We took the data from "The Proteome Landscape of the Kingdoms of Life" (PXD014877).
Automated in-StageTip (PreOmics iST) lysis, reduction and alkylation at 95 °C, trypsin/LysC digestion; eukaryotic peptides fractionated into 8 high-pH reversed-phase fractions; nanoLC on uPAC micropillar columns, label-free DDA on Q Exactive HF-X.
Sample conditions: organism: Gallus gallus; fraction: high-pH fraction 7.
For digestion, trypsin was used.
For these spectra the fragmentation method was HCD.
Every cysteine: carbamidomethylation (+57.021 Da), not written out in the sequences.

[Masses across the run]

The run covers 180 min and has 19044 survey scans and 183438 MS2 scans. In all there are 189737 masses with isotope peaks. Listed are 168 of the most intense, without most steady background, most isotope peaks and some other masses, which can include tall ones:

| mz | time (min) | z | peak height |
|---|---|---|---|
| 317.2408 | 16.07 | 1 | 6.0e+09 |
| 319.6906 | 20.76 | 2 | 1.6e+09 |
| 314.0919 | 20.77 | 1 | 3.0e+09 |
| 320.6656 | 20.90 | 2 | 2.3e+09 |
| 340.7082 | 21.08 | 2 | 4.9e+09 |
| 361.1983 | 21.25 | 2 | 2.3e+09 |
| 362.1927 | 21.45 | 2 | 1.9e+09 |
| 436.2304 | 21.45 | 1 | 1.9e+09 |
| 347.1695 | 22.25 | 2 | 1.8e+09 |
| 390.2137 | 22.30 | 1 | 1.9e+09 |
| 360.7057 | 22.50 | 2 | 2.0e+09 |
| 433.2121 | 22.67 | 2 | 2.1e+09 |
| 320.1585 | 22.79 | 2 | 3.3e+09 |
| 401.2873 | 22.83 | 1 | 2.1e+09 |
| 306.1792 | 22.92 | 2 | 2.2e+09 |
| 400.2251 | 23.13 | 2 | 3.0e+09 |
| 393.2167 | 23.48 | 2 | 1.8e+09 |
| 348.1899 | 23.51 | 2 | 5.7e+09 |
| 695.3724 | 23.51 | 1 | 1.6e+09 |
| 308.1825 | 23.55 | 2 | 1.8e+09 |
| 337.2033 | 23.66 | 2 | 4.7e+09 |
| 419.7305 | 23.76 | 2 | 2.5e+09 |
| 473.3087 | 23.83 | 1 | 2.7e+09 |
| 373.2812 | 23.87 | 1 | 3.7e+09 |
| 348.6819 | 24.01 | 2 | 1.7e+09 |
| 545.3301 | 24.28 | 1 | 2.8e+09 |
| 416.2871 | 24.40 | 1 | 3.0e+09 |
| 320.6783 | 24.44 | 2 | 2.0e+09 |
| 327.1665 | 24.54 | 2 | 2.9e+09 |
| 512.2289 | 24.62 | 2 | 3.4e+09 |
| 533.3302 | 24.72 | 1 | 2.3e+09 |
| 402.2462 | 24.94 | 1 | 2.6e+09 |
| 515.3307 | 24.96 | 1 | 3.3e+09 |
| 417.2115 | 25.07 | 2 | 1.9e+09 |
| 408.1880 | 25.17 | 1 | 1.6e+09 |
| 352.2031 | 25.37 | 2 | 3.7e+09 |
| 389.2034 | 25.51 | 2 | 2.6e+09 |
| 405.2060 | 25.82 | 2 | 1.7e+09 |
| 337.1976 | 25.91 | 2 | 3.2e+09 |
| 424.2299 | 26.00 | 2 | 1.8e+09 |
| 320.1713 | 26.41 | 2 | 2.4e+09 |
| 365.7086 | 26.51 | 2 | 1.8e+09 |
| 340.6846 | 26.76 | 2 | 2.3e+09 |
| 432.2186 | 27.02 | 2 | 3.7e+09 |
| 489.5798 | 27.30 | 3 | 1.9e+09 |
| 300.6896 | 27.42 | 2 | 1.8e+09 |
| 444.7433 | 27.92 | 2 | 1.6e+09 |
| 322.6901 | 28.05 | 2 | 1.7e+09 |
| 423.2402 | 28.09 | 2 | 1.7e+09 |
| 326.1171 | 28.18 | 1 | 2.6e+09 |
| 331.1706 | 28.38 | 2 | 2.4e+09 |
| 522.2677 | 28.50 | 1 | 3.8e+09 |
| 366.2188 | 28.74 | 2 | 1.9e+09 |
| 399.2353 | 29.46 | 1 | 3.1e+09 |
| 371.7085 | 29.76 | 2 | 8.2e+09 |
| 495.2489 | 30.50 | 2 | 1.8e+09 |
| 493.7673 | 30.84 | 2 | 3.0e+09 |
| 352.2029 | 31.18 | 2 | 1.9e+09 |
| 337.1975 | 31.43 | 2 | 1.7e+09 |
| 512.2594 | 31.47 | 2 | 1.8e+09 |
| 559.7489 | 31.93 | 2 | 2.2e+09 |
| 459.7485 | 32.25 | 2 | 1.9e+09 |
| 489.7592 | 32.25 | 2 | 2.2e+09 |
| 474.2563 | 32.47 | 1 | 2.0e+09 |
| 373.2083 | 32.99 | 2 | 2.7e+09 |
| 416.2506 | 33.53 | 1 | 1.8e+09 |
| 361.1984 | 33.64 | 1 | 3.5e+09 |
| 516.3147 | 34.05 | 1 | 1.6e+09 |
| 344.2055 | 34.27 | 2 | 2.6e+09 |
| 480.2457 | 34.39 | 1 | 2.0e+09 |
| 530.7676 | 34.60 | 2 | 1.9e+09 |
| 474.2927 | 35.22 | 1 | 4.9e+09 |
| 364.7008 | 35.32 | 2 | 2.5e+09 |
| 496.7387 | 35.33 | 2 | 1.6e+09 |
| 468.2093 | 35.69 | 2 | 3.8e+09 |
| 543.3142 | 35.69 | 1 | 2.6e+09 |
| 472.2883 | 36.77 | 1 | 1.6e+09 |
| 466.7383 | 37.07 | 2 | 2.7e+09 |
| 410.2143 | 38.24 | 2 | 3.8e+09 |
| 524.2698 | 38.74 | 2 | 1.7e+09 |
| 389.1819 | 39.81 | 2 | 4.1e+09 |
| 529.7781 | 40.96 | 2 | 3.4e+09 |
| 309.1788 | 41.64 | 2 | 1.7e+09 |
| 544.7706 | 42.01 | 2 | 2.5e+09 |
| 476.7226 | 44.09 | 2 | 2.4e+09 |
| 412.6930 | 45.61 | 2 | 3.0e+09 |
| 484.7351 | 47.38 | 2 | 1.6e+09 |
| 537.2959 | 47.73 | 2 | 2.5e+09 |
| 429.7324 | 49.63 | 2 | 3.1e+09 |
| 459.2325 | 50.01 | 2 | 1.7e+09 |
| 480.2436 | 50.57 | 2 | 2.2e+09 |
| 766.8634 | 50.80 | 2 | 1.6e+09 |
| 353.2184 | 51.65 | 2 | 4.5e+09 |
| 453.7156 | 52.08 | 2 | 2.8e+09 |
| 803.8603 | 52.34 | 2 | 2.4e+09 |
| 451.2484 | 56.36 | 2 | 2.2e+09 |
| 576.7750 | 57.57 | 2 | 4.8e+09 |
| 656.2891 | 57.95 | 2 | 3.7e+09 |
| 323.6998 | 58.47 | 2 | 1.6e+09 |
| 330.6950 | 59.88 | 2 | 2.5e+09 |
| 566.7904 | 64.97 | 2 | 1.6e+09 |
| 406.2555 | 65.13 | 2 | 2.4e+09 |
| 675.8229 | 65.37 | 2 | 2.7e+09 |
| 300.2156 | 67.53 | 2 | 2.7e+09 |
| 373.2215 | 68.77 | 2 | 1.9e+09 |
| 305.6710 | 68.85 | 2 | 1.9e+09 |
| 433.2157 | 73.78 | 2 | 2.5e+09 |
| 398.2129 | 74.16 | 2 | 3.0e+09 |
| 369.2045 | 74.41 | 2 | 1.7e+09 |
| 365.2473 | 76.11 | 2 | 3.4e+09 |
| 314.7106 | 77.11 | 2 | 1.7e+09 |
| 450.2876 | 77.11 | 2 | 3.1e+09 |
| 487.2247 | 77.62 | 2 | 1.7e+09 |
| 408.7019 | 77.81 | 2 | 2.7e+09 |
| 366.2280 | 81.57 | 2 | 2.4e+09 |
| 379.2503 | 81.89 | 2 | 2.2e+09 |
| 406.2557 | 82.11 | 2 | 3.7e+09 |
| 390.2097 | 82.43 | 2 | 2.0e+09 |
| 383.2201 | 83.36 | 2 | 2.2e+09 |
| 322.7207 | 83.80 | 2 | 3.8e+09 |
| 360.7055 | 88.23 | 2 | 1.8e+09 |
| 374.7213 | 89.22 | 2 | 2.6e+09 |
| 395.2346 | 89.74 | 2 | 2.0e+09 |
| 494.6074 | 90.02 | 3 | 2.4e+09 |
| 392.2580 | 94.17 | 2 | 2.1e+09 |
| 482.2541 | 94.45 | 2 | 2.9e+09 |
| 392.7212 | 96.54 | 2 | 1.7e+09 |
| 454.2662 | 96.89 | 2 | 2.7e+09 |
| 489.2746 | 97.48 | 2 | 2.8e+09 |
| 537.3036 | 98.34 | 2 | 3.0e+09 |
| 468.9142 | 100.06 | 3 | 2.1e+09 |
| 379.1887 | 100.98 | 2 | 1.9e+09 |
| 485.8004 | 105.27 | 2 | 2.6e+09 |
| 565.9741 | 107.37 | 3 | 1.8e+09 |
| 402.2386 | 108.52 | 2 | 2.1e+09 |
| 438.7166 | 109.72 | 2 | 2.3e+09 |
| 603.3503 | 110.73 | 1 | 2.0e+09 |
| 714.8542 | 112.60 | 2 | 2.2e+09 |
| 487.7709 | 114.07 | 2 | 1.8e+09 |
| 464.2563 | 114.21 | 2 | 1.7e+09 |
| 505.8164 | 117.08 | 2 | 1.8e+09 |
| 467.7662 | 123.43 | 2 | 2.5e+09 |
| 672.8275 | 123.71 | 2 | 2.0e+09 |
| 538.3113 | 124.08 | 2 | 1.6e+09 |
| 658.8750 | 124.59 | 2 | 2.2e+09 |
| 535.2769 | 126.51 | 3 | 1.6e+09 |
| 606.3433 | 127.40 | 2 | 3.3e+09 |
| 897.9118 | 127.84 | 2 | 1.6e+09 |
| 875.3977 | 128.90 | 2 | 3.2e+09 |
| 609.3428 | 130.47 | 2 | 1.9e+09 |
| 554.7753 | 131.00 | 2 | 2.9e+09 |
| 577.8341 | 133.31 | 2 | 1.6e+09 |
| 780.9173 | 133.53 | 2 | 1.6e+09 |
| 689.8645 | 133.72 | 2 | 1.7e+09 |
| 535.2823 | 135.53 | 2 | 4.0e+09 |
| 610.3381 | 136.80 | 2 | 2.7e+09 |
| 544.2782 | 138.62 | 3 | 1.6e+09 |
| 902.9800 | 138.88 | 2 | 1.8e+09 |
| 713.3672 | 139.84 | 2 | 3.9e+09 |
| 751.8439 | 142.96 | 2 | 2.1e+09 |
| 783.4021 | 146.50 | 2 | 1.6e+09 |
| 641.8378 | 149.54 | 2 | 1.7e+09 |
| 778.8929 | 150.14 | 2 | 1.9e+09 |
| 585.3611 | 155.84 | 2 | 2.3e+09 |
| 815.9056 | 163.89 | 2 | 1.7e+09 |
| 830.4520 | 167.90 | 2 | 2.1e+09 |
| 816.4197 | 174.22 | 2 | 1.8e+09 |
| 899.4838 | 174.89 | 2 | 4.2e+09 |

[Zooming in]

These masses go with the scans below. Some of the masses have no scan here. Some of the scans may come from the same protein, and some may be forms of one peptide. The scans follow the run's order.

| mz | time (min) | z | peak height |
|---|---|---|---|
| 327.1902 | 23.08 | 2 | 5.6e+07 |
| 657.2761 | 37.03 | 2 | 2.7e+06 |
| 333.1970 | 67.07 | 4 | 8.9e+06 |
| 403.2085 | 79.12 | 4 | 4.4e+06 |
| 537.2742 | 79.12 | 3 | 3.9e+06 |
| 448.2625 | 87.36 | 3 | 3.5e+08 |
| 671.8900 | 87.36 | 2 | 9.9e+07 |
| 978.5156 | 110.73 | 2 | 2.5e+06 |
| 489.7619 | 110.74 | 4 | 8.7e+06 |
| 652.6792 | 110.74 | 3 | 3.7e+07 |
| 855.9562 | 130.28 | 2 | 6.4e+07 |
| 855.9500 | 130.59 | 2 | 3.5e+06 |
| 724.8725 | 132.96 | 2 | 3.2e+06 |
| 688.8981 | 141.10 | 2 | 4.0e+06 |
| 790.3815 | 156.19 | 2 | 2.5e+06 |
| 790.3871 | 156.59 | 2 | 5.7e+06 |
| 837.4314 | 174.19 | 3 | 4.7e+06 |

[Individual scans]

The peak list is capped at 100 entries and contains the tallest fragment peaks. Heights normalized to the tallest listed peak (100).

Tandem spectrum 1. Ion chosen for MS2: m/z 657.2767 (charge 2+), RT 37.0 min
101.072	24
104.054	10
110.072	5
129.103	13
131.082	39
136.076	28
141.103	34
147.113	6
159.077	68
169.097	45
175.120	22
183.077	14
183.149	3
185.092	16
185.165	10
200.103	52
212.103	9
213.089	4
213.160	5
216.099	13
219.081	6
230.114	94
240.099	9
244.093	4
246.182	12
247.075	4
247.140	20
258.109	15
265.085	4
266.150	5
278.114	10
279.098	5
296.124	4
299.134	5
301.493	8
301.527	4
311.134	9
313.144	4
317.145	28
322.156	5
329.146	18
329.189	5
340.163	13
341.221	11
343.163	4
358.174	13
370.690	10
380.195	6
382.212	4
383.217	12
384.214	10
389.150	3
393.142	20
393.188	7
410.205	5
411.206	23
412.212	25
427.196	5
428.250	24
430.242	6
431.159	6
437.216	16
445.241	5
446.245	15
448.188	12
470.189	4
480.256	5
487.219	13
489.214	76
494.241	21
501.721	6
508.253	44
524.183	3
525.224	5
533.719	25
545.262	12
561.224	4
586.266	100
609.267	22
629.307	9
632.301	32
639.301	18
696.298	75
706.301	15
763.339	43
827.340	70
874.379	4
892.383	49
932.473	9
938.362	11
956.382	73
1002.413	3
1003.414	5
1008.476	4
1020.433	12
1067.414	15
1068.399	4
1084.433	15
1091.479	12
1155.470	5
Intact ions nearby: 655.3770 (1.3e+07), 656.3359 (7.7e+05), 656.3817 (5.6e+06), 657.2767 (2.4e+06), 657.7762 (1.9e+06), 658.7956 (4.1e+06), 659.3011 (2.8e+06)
Fragment annotation: 101.072 imm Q | 104.054 imm M | 131.082 a2 | 159.077 b2 | 175.120 y1 | 212.103 b3-H2O | 230.114 b3 | 311.134 int(AQE-H2O) | 322.156 y2 | 329.146 int(AQE) | 340.163 b4-H2O | 358.174 b4 | 389.150 int(QEM) | 393.188 y3 | 430.242 y4-CH4SO | 470.189 b5-NH3 | 487.219 b5 | 494.241 y4 | 533.719 y9-H2O^2 | 609.267 y5 | 632.301 y6-CH4SO | 696.298 y6 | 763.339 y7-CH4SO | 827.340 y7 | 892.383 y8-CH4SO | 938.362 y8-H2O | 956.382 y8 | 1067.414 y9-NH3 | 1084.433 y9 | 1091.479 y10-CH4SO | 1155.470 y10
Sequence: SAAQEMSDTAM(ox)R - 0.99

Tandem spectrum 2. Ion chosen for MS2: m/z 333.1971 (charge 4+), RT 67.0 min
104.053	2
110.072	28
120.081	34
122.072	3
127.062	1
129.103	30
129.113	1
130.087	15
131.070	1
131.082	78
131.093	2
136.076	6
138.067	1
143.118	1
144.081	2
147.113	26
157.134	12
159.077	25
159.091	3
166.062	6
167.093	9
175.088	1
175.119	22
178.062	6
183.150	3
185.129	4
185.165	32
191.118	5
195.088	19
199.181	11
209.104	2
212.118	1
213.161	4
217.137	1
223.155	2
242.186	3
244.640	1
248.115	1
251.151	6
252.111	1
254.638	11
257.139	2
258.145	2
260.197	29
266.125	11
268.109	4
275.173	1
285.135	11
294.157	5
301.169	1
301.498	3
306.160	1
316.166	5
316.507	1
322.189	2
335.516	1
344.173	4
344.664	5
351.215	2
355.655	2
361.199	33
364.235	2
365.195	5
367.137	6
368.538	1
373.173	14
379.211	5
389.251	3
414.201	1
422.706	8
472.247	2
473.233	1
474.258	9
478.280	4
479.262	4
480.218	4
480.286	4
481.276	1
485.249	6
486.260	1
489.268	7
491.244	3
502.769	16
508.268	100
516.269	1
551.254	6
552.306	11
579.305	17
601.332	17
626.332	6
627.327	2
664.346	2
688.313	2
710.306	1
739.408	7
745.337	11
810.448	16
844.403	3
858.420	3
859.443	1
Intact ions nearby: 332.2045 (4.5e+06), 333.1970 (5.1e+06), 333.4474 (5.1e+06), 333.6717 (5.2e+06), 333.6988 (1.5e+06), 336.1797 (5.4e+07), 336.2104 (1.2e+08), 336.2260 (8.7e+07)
Fragment annotation: 110.072 imm H | 129.103 y1-H2O | 130.087 y1-NH3 | 147.113 y1 | 199.181 a2 | 242.186 y2-H2O | 260.197 y2 | 266.125 int(GHA) | 294.157 int(VGH) | 316.507 y8^3 | 322.189 int(HAL) | 335.516 y9^3 | 365.195 int(LHN) | 367.137 int(HND) | 368.538 y10^3 | 379.211 int(GHAL) | 472.247 y4-NH3 | 474.258 y8^2 | 478.280 b9^2 | 480.218 int(LHND) | 489.268 y4 | 502.769 y9^2 | 552.306 y10^2 | 626.332 y5 | 739.408 y6 | 810.448 y7
Sequence: ILVGHALHNDLK - 0.50; alternatively ILVGHAIHNDLK - 0.50
Mass alone cannot separate the I and L versions.

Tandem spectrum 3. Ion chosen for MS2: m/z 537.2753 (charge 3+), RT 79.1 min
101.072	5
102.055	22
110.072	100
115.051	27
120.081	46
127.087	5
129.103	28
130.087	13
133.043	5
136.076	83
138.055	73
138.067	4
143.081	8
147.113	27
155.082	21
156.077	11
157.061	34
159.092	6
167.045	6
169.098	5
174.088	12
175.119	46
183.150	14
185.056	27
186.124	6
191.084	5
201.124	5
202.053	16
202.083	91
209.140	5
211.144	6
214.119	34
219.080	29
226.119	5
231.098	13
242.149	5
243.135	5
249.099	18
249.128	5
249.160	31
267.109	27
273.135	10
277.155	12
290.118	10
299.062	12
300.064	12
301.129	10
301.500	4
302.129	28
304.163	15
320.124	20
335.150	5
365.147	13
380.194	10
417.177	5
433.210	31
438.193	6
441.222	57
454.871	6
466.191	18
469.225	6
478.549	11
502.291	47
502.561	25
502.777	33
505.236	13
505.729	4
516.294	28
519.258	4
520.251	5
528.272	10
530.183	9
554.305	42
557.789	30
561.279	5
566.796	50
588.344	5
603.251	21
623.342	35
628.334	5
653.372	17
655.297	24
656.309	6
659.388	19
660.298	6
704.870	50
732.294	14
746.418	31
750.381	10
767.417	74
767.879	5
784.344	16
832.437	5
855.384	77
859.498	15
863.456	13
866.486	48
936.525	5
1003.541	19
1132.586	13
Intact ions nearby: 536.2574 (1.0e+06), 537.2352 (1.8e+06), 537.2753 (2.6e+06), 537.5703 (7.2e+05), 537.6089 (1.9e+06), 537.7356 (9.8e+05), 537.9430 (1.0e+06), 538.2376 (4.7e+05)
Fragment annotation: 102.055 imm E | 110.072 imm H | 136.076 imm Y | 174.088 a2 | 175.119 y1 | 185.056 b2-NH3 | 186.124 int(VN-CO) | 202.083 b2 | 214.119 int(VN) | 243.135 int(IE) | 249.099 int(EH-H2O) | 249.160 int(YI-CO) | 267.109 int(EH) | 277.155 int(YI) | 304.163 y2 | 365.147 b3 | 380.194 int(IEH) | 441.222 y3 | 520.251 b9-NH3^2 | 554.305 y4 | 557.789 y9-H2O^2 | 566.796 y9^2 | 623.342 y10^2 | 653.372 y5 | 704.870 y11^2 | 750.381 y6-NH3 | 767.417 y6 | 866.486 y7 | 1003.541 y8 | 1132.586 y9
Sequence: SNYIEHVNVLHER - 0.99

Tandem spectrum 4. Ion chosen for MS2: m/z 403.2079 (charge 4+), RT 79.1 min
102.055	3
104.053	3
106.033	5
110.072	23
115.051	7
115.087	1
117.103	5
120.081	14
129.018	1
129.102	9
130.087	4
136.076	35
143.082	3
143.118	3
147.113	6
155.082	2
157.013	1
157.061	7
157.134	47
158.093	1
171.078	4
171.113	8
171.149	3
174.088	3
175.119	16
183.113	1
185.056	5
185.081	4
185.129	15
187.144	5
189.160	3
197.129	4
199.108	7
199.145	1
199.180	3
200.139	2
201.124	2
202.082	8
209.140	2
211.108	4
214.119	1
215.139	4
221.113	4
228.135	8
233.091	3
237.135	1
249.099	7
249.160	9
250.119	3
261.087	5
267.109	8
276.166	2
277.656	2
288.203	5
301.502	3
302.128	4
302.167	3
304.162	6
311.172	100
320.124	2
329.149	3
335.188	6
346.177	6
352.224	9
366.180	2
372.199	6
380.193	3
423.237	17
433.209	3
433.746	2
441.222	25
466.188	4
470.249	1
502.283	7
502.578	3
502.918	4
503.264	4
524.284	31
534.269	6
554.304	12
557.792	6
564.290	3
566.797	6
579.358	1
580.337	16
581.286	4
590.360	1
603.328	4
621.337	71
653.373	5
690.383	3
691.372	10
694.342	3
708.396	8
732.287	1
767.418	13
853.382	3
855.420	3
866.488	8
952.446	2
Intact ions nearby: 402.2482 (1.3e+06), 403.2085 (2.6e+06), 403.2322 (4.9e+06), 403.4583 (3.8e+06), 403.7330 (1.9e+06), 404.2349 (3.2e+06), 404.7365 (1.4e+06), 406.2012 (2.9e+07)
Same neutral mass as scan 3, at another charge and at about the same time. The peaks in common include scan 3's y1, y2, y3, y4, y5, y6, y7 and y9^2.
Fragment annotation: 102.055 imm E | 110.072 imm H | 136.076 imm Y | 158.093 y1-NH3 | 174.088 a2 | 175.119 y1 | 185.056 b2-NH3 | 202.082 b2 | 221.113 y3^2 | 277.656 y4^2 | 304.162 y2 | 335.188 y8^3 | 366.180 int(EHV) | 380.193 int(IEH) | 433.746 y7^2 | 441.222 y3 | 470.249 y11^3 | 554.304 y4 | 557.792 y9-H2O^2 | 566.797 y9^2 | 653.373 y5 | 767.418 y6 | 866.488 y7
Sequence: SNYIEHVNVLHER - 0.99

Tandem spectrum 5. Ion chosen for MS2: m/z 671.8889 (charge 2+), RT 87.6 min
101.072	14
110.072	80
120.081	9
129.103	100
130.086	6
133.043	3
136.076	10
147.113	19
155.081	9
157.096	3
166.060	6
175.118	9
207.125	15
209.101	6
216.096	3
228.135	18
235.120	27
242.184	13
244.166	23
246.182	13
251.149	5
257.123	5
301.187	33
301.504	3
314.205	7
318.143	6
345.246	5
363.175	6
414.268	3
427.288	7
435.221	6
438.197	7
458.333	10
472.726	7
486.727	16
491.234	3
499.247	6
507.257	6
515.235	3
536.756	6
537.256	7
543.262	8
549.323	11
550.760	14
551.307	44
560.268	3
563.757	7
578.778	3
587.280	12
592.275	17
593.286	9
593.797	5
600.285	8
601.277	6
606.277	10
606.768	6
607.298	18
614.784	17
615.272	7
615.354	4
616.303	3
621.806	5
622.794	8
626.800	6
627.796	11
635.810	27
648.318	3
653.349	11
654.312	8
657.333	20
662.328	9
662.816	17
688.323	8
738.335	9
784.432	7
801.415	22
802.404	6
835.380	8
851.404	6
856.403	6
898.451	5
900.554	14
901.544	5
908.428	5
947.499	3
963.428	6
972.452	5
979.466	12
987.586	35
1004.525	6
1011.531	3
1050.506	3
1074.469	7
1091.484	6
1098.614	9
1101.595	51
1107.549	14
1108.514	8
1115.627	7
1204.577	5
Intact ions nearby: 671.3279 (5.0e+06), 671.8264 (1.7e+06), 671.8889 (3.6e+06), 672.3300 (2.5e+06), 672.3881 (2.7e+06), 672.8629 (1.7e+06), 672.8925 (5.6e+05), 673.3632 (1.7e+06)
Fragment annotation: 101.072 a2 | 129.103 y1-H2O | 130.086 y1-NH3 | 147.113 y1 | 228.135 b3 | 246.182 y2 | 345.246 y3 | 458.333 y4 | 549.323 y11-H2O^2 | 900.554 y9 | 987.586 y10 | 1098.614 y11-NH3
Sequence: AGVQSGTNAVLVVK - 0.90

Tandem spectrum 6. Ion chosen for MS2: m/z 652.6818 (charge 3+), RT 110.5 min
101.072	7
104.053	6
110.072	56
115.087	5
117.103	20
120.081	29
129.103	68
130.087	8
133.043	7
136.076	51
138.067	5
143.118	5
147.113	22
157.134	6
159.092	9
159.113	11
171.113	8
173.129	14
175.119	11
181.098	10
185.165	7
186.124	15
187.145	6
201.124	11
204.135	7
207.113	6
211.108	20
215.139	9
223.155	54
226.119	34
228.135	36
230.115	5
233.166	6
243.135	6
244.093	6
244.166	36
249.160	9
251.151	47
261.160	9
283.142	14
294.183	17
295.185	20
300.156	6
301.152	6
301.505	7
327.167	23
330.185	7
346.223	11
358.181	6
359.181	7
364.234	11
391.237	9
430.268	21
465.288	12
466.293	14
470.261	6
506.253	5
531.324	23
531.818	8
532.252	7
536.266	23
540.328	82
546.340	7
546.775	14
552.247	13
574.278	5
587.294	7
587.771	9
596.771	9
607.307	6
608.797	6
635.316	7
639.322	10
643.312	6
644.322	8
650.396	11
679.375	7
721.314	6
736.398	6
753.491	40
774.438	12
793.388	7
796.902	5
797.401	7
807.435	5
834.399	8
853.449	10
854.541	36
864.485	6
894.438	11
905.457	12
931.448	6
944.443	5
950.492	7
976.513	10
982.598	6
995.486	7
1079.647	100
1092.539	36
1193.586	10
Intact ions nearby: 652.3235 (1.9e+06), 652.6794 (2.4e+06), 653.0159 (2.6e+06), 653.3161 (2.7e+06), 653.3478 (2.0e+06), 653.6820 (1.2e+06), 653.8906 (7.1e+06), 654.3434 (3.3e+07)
Fragment annotation: 110.072 imm H | 120.081 imm F | 129.103 y1-H2O | 130.087 y1-NH3 | 147.113 y1 | 159.092 imm W | 223.155 a2 | 244.166 y2 | 251.151 b2 | 300.156 int(PTT) | 301.152 int(DGK) | 346.223 b3-H2O | 364.234 b3 | 391.237 y3 | 465.288 b4 | 546.340 b5-H2O | 546.775 y9^2 | 607.307 y5 | 639.322 y11^2 | 679.375 b6 | 736.398 b7 | 793.388 y6 | 796.902 y14^2 | 797.401 y14^2 isotope | 853.449 y15^2 | 864.485 b8 | 894.438 y7 | 905.457 b16^2 | 995.486 y8 | 1092.539 y9
Sequence: HIITVDGKPTTWSEFPK - 0.99

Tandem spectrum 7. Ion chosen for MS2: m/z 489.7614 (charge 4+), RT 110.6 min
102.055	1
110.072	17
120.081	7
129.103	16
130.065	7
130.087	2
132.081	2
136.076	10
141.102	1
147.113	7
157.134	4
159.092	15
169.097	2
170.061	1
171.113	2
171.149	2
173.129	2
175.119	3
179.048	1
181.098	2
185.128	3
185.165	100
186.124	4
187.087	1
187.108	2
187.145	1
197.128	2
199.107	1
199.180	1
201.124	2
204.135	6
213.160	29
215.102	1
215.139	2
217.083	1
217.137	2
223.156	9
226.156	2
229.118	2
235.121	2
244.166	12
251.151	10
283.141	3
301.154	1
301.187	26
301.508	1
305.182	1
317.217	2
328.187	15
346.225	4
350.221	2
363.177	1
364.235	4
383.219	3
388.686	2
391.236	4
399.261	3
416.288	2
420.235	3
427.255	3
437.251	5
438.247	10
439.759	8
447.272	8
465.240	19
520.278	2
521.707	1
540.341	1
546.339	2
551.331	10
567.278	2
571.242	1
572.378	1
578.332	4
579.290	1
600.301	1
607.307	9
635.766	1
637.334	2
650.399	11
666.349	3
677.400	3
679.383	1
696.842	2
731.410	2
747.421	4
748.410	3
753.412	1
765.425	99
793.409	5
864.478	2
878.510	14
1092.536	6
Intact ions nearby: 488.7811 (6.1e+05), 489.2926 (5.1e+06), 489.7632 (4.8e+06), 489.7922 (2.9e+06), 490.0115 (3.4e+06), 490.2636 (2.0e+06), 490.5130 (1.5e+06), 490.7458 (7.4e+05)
The same neutral mass as scan 6, at another charge and at about the same time. Recurring here: that scan's b2, b3, b6, y1, y2, y3, y5 and y9.
Fragment annotation: 102.055 imm E | 110.072 imm H | 120.081 imm F | 129.103 y1-H2O | 130.087 y1-NH3 | 147.113 y1 | 159.092 imm W | 223.156 a2 | 226.156 y2-H2O | 244.166 y2 | 251.151 b2 | 346.225 b3-H2O | 364.235 b3 | 388.686 y6-NH3^2 | 391.236 y3 | 447.272 b4-H2O | 520.278 y4 | 546.339 b5-H2O | 607.307 y5 | 679.383 b6 | 696.842 y12^2 | 1092.536 y9
Sequence: HIITVDGKPTTWSEFPK - 0.99
Probably co-isolated: VIDVLHPGK (2+, m/z 489.29): 204.135 y2 | 213.160 b2 | 301.187 y3 | 328.187 b3 | 427.255 b4 | 438.247 y4 | 540.341 b5 | 551.331 y5 | 650.399 y6 | 677.400 b6 | 765.425 y7 | 878.510 y8

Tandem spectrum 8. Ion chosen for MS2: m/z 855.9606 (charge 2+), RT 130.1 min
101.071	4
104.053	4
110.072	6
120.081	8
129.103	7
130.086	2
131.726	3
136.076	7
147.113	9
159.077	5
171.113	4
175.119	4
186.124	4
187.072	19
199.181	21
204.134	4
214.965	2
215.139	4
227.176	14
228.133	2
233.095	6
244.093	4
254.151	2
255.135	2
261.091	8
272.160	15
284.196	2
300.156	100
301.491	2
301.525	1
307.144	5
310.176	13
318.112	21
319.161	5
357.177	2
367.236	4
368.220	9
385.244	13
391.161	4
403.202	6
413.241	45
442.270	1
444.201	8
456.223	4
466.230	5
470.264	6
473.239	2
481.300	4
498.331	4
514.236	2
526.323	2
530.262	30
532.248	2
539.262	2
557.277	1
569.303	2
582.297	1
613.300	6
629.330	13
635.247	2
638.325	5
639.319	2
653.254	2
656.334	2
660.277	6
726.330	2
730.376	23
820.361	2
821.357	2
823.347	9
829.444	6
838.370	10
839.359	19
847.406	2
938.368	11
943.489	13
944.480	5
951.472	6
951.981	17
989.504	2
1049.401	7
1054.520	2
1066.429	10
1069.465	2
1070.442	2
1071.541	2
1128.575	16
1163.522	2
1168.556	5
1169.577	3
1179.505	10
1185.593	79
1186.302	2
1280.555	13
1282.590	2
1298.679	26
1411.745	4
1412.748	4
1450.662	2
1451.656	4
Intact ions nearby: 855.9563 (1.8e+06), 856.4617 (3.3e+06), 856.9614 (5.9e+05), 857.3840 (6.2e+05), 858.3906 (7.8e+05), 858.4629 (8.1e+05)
Fragment annotation: 101.071 imm Q | 129.103 y1-H2O | 130.086 y1-NH3 | 136.076 imm Y | 147.113 y1 | 159.077 a2 | 171.113 int(IG) | 187.072 b2 | 199.181 int(IL-CO) | 227.176 int(IL) | 228.133 int(IGG) | 272.160 a3 | 284.196 int(LIG) | 300.156 b3 | 310.176 y2 | 385.244 a4 | 413.241 b4 | 473.239 y3 | 498.331 a5 | 526.323 b5 | 530.262 y4 | 629.330 y5 | 730.376 y6 | 829.444 y7 | 943.489 y8 | 1054.520 y9-NH3 | 1071.541 y9 | 1128.575 y10 | 1168.556 y11-NH3 | 1185.593 y11 | 1298.679 y12 | 1411.745 y13 | 1412.748 y13 isotope
Sequence: GEILIGGQNVTVGYYK - 0.99

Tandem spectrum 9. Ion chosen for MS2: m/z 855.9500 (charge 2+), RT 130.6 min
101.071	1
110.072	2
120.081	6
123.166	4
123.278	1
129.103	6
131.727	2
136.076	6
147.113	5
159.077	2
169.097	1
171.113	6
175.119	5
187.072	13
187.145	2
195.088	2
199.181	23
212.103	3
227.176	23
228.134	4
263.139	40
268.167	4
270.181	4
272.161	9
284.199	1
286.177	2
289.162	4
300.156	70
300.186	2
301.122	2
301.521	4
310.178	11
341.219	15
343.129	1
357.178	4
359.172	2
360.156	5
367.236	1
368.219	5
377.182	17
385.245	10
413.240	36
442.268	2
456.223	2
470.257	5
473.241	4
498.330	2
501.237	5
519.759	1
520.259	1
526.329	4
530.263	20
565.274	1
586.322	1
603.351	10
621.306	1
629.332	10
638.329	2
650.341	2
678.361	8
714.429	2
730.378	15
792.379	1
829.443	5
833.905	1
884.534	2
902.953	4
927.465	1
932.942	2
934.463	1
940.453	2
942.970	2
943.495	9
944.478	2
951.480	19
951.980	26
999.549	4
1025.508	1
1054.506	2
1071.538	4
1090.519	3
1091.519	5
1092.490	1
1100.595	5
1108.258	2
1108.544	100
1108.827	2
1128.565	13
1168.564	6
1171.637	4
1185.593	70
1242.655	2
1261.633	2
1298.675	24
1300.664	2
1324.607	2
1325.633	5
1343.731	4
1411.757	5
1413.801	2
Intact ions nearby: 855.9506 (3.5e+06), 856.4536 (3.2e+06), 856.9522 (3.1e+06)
The same precursor as scan 8. Recurring here: scan 8's y5, y6, y7, y8, y10, y11, y12 and y13.
Fragment annotation: 101.071 imm Q | 129.103 y1-H2O | 136.076 imm Y | 147.113 y1 | 159.077 a2 | 171.113 int(IG) | 187.072 b2 | 199.181 int(IL-CO) | 227.176 int(IL) | 228.134 int(IGG) | 272.161 a3 | 284.199 int(LIG) | 300.156 b3 | 310.178 y2 | 341.219 int(LIGG) | 385.245 a4 | 413.240 b4 | 473.241 y3 | 498.330 a5 | 526.329 b5 | 530.263 y4 | 629.332 y5 | 730.378 y6 | 829.443 y7 | 943.495 y8 | 1128.565 y10 | 1168.564 y11-NH3 | 1185.593 y11 | 1298.675 y12 | 1411.757 y13
Sequence: GEILIGGQNVTVGYYK - 0.90

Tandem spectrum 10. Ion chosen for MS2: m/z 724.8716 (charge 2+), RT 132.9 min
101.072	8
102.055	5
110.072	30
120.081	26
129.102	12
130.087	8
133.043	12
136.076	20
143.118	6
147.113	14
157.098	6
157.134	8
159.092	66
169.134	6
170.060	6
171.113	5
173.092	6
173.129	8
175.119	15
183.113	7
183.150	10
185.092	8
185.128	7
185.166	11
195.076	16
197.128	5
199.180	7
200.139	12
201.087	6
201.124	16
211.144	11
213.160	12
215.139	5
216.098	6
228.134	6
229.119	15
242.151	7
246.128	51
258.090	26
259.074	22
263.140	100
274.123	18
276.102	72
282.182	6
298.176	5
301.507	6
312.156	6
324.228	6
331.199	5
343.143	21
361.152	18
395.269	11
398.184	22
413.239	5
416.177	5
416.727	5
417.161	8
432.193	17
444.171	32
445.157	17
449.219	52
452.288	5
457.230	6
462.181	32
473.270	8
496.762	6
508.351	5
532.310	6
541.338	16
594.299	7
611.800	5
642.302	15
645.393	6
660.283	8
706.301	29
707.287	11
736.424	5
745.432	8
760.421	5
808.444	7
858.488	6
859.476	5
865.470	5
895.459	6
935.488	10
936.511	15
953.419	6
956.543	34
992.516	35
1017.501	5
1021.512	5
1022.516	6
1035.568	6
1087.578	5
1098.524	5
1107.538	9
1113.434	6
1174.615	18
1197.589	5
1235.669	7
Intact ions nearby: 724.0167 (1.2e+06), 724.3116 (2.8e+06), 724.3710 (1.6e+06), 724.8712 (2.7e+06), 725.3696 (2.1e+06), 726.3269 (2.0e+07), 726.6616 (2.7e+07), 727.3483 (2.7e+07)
Fragment annotation: 101.072 imm Q | 129.102 y1-H2O | 130.087 y1-NH3 | 133.043 a1 | 147.113 y1 | 246.128 a2 | 274.123 b2 | 343.143 b3-H2O | 361.152 b3 | 532.310 y5 | 645.393 y6 | 760.421 y7 | 956.543 y9 | 1087.578 y10 | 1174.615 y11
Sequence: CISMPVDISGIQK selected as M+1 - 0.95

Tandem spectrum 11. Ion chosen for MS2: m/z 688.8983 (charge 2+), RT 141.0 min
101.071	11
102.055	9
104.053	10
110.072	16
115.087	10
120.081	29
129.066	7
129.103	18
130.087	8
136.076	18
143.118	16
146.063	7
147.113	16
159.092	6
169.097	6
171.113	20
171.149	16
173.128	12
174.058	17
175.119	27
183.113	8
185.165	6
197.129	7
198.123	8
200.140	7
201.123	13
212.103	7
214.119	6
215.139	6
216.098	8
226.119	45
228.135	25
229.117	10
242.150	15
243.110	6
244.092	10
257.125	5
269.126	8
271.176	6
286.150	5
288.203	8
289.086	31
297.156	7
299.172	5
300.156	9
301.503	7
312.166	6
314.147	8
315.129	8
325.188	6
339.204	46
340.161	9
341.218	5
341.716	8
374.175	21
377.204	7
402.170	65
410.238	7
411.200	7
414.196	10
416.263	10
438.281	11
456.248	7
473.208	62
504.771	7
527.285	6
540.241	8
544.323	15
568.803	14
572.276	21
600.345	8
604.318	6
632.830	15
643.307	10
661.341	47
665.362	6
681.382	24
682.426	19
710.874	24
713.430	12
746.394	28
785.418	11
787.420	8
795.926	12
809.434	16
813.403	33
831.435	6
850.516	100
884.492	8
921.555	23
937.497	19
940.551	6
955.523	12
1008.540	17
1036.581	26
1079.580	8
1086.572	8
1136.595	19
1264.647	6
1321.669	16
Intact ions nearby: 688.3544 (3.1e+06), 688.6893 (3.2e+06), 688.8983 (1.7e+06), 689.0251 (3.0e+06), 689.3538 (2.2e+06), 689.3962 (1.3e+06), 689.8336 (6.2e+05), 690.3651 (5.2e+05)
Fragment annotation: 101.071 a2 | 129.066 b2 | 175.119 y1 | 200.140 a3 | 228.135 b3 | 341.218 b4 | 456.248 b5 | 527.285 b6 | 682.426 y6 | 850.516 y8 | 921.555 y9 | 1036.581 y10
Sequence: AGVLDAPAPPLLSR - 0.98

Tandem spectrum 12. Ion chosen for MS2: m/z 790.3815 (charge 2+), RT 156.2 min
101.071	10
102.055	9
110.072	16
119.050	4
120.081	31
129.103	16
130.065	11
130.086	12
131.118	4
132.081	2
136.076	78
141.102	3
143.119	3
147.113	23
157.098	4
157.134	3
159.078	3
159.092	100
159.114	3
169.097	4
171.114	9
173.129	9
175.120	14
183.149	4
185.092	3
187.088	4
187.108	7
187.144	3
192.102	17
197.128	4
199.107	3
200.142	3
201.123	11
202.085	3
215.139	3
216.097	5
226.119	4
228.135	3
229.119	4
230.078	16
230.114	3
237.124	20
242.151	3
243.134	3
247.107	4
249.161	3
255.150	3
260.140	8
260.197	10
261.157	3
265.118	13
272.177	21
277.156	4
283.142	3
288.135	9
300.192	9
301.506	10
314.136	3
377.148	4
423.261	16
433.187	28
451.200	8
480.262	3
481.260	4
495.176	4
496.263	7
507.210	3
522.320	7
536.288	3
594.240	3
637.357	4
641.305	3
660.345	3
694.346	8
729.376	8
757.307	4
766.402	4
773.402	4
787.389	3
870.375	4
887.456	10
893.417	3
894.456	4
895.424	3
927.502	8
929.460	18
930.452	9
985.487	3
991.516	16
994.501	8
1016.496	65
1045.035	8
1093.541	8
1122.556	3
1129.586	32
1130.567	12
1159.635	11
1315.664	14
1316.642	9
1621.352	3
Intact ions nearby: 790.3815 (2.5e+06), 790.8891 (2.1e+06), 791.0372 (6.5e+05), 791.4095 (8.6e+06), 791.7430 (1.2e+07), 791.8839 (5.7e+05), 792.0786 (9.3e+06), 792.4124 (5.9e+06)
Fragment annotation: 102.055 imm E | 129.103 y1-H2O | 130.086 y1-NH3 | 136.076 imm Y | 147.113 y1 | 159.092 imm W | 173.129 int(LS-CO) | 201.123 int(LS) | 237.124 a2 | 247.107 b2-H2O | 249.161 int(YI-CO) | 260.140 int(TW-CO) | 260.197 y2 | 265.118 b2 | 277.156 int(YI) | 288.135 int(TW) | 423.261 y3 | 433.187 b3-H2O | 451.200 b3 | 495.176 int(SYED) | 507.210 int(YEDV) | 637.357 y5 | 766.402 y6 | 929.460 y7 | 1016.496 y8 | 1129.586 y9 | 1315.664 y10
Sequence: YTWLSYEDVYIK - 0.90

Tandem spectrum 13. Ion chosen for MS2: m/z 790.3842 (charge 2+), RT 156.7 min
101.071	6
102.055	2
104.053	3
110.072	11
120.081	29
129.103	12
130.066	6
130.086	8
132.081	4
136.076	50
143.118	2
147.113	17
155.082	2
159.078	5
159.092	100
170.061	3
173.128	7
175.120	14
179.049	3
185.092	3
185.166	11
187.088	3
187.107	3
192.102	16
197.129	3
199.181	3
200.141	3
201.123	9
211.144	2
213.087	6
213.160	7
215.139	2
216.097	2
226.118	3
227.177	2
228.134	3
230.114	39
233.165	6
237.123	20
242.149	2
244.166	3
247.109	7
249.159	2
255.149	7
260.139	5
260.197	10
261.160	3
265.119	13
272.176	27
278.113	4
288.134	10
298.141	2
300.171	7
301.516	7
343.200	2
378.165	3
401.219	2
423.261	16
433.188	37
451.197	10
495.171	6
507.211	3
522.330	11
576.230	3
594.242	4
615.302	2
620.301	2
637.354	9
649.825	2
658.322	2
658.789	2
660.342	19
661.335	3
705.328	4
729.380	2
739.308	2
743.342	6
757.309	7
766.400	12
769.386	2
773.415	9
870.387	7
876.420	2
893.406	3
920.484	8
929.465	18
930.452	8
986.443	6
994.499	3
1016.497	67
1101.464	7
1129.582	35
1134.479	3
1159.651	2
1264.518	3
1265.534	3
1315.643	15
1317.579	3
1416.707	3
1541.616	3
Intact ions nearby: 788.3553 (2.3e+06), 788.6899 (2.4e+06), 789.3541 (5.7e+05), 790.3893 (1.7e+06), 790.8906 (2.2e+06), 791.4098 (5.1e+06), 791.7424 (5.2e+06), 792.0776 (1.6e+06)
The same precursor as scan 12. The peaks in common include scan 12's y1, y2, y3, y5, y6, y7, y8 and y9.
Fragment annotation: 102.055 imm E | 129.103 y1-H2O | 130.086 y1-NH3 | 136.076 imm Y | 147.113 y1 | 159.092 imm W | 173.128 int(LS-CO) | 201.123 int(LS) | 237.123 a2 | 247.109 b2-H2O | 260.139 int(TW-CO) | 260.197 y2 | 265.119 b2 | 272.176 int(WL-CO) | 288.134 int(TW) | 300.171 int(WL) | 378.165 int(DVY) | 401.219 int(TWL) | 423.261 y3 | 433.188 b3-H2O | 451.197 b3 | 495.171 int(SYED) | 507.211 int(YEDV) | 522.330 y4 | 637.354 y5 | 649.825 y10-NH3^2 | 766.400 y6 | 929.465 y7 | 1016.497 y8 | 1129.582 y9 | 1416.707 y11
Sequence: YTWLSYEDVYIK - 0.99

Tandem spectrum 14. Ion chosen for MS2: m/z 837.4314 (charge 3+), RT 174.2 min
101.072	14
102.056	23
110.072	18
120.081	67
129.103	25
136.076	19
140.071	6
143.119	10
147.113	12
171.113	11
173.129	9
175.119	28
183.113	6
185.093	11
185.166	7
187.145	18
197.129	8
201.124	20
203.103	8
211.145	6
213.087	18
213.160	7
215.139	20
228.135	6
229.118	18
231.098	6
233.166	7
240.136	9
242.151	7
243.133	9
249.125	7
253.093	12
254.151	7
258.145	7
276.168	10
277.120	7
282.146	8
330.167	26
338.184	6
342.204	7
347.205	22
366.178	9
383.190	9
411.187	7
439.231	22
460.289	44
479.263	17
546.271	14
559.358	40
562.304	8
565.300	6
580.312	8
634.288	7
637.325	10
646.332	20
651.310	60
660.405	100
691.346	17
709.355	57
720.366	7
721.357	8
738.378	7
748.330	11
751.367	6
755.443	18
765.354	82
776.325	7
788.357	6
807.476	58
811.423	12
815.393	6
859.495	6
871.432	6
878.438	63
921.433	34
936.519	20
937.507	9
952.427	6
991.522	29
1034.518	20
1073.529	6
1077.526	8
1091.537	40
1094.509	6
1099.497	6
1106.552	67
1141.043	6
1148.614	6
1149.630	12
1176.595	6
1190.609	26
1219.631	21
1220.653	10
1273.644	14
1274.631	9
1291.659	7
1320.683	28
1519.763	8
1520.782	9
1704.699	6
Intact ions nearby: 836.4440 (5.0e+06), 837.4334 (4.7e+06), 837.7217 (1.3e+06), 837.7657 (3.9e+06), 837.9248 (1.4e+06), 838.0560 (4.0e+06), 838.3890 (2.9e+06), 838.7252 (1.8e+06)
Fragment annotation: 102.056 imm E | 110.072 imm H | 136.076 imm Y | 143.119 int(LG-CO) | 171.113 int(LG) | 173.129 int(VT-CO) | 175.119 y1 | 183.113 int(VT-H2O) | 185.093 int(PD-CO) | 187.145 int(LT-CO) | 197.129 int(LT-H2O) | 201.124 int(VT) | 203.103 int(TE-CO) | 213.087 int(PD) | 215.139 int(LT) | 228.135 int(IN) | 229.118 int(DL) | 231.098 int(TE) | 240.136 b4^2 | 253.093 b2 | 258.145 int(GVT) | 330.167 int(TID) | 338.184 y2 | 342.204 int(DLL) | 366.178 b3 | 439.231 y3 | 479.263 b4 | 546.271 b10^2 | 562.304 b5-H2O | 580.312 b5 | 634.288 y5-NH3 | 637.325 b12-H2O^2 | 646.332 b12^2 | 651.310 y5 | 691.346 b6-H2O | 709.355 b6 | 748.330 y6-NH3 | 765.354 y6 | 878.438 y7 | 921.433 b8 | 991.522 y8 | 1034.518 b9 | 1073.529 b10-H2O | 1091.537 b10 | 1106.552 y9 | 1190.609 b11 | 1219.631 y10 | 1273.644 b12-H2O | 1291.659 b12 | 1320.683 y11 | 1519.763 b14
Sequence: HDLLTEPDLGVTIDLINPDTYR - 0.99

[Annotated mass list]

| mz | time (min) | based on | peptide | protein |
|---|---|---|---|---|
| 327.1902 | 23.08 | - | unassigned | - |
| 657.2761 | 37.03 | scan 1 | SAAQEMSDTAM(ox)R | MGARP |
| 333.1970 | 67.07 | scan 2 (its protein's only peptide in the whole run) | ILVGHALHNDLK (I or L uncertain) | REXO4 (rests on one peptide) |
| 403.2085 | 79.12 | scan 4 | SNYIEHVNVLHER | MGARP |
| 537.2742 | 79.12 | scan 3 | SNYIEHVNVLHER | MGARP |
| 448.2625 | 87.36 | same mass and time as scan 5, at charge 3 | AGVQSGTNAVLVVK | PAF1 |
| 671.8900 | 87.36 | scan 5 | AGVQSGTNAVLVVK | PAF1 |
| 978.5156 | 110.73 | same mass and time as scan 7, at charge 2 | HIITVDGKPTTWSEFPK | ACSL3 |
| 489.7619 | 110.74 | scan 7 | HIITVDGKPTTWSEFPK | ACSL3 |
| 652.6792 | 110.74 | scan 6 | HIITVDGKPTTWSEFPK | ACSL3 |
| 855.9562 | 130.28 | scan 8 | GEILIGGQNVTVGYYK | ACSL3 |
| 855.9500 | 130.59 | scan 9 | GEILIGGQNVTVGYYK | ACSL3 |
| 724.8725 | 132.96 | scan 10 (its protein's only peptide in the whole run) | CISMPVDISGIQK selected as M+1 | PNPLA6 (rests on one peptide) |
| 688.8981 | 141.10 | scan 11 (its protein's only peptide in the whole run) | AGVLDAPAPPLLSR | PNPLA6 (rests on one peptide) |
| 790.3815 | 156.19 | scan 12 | YTWLSYEDVYIK | ACSL3 |
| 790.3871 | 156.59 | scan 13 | YTWLSYEDVYIK | ACSL3 |
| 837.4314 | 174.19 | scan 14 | HDLLTEPDLGVTIDLINPDTYR | PAF1 |

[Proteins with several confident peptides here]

- Scans 1, 3 and 4: 2 peptides of Mitochondria localized glutamic acid rich protein (MGARP, A0A8V0Y0I9). These scans cover residues 73-85 and 195-206 of its 241 residues.
- Scans 5 and 14: 2 peptides of RNA polymerase II-associated factor 1 homolog (PAF1, A0A8V0XVQ2). These scans cover residues 73-94 and 408-421 of its 586 residues.
- Scans 6, 7, 8, 9, 12 and 13: 3 peptides of long-chain-fatty-acid--CoA ligase (ACSL3, A0A8V1A6E8). These scans cover residues 137-148, 238-254 and 531-546 of its 727 residues.
- Scans 10 and 11: 2 peptides of lysophospholipase (PNPLA6, A0A8V0XA08). These scans cover residues 435-461 of its 1447 residues.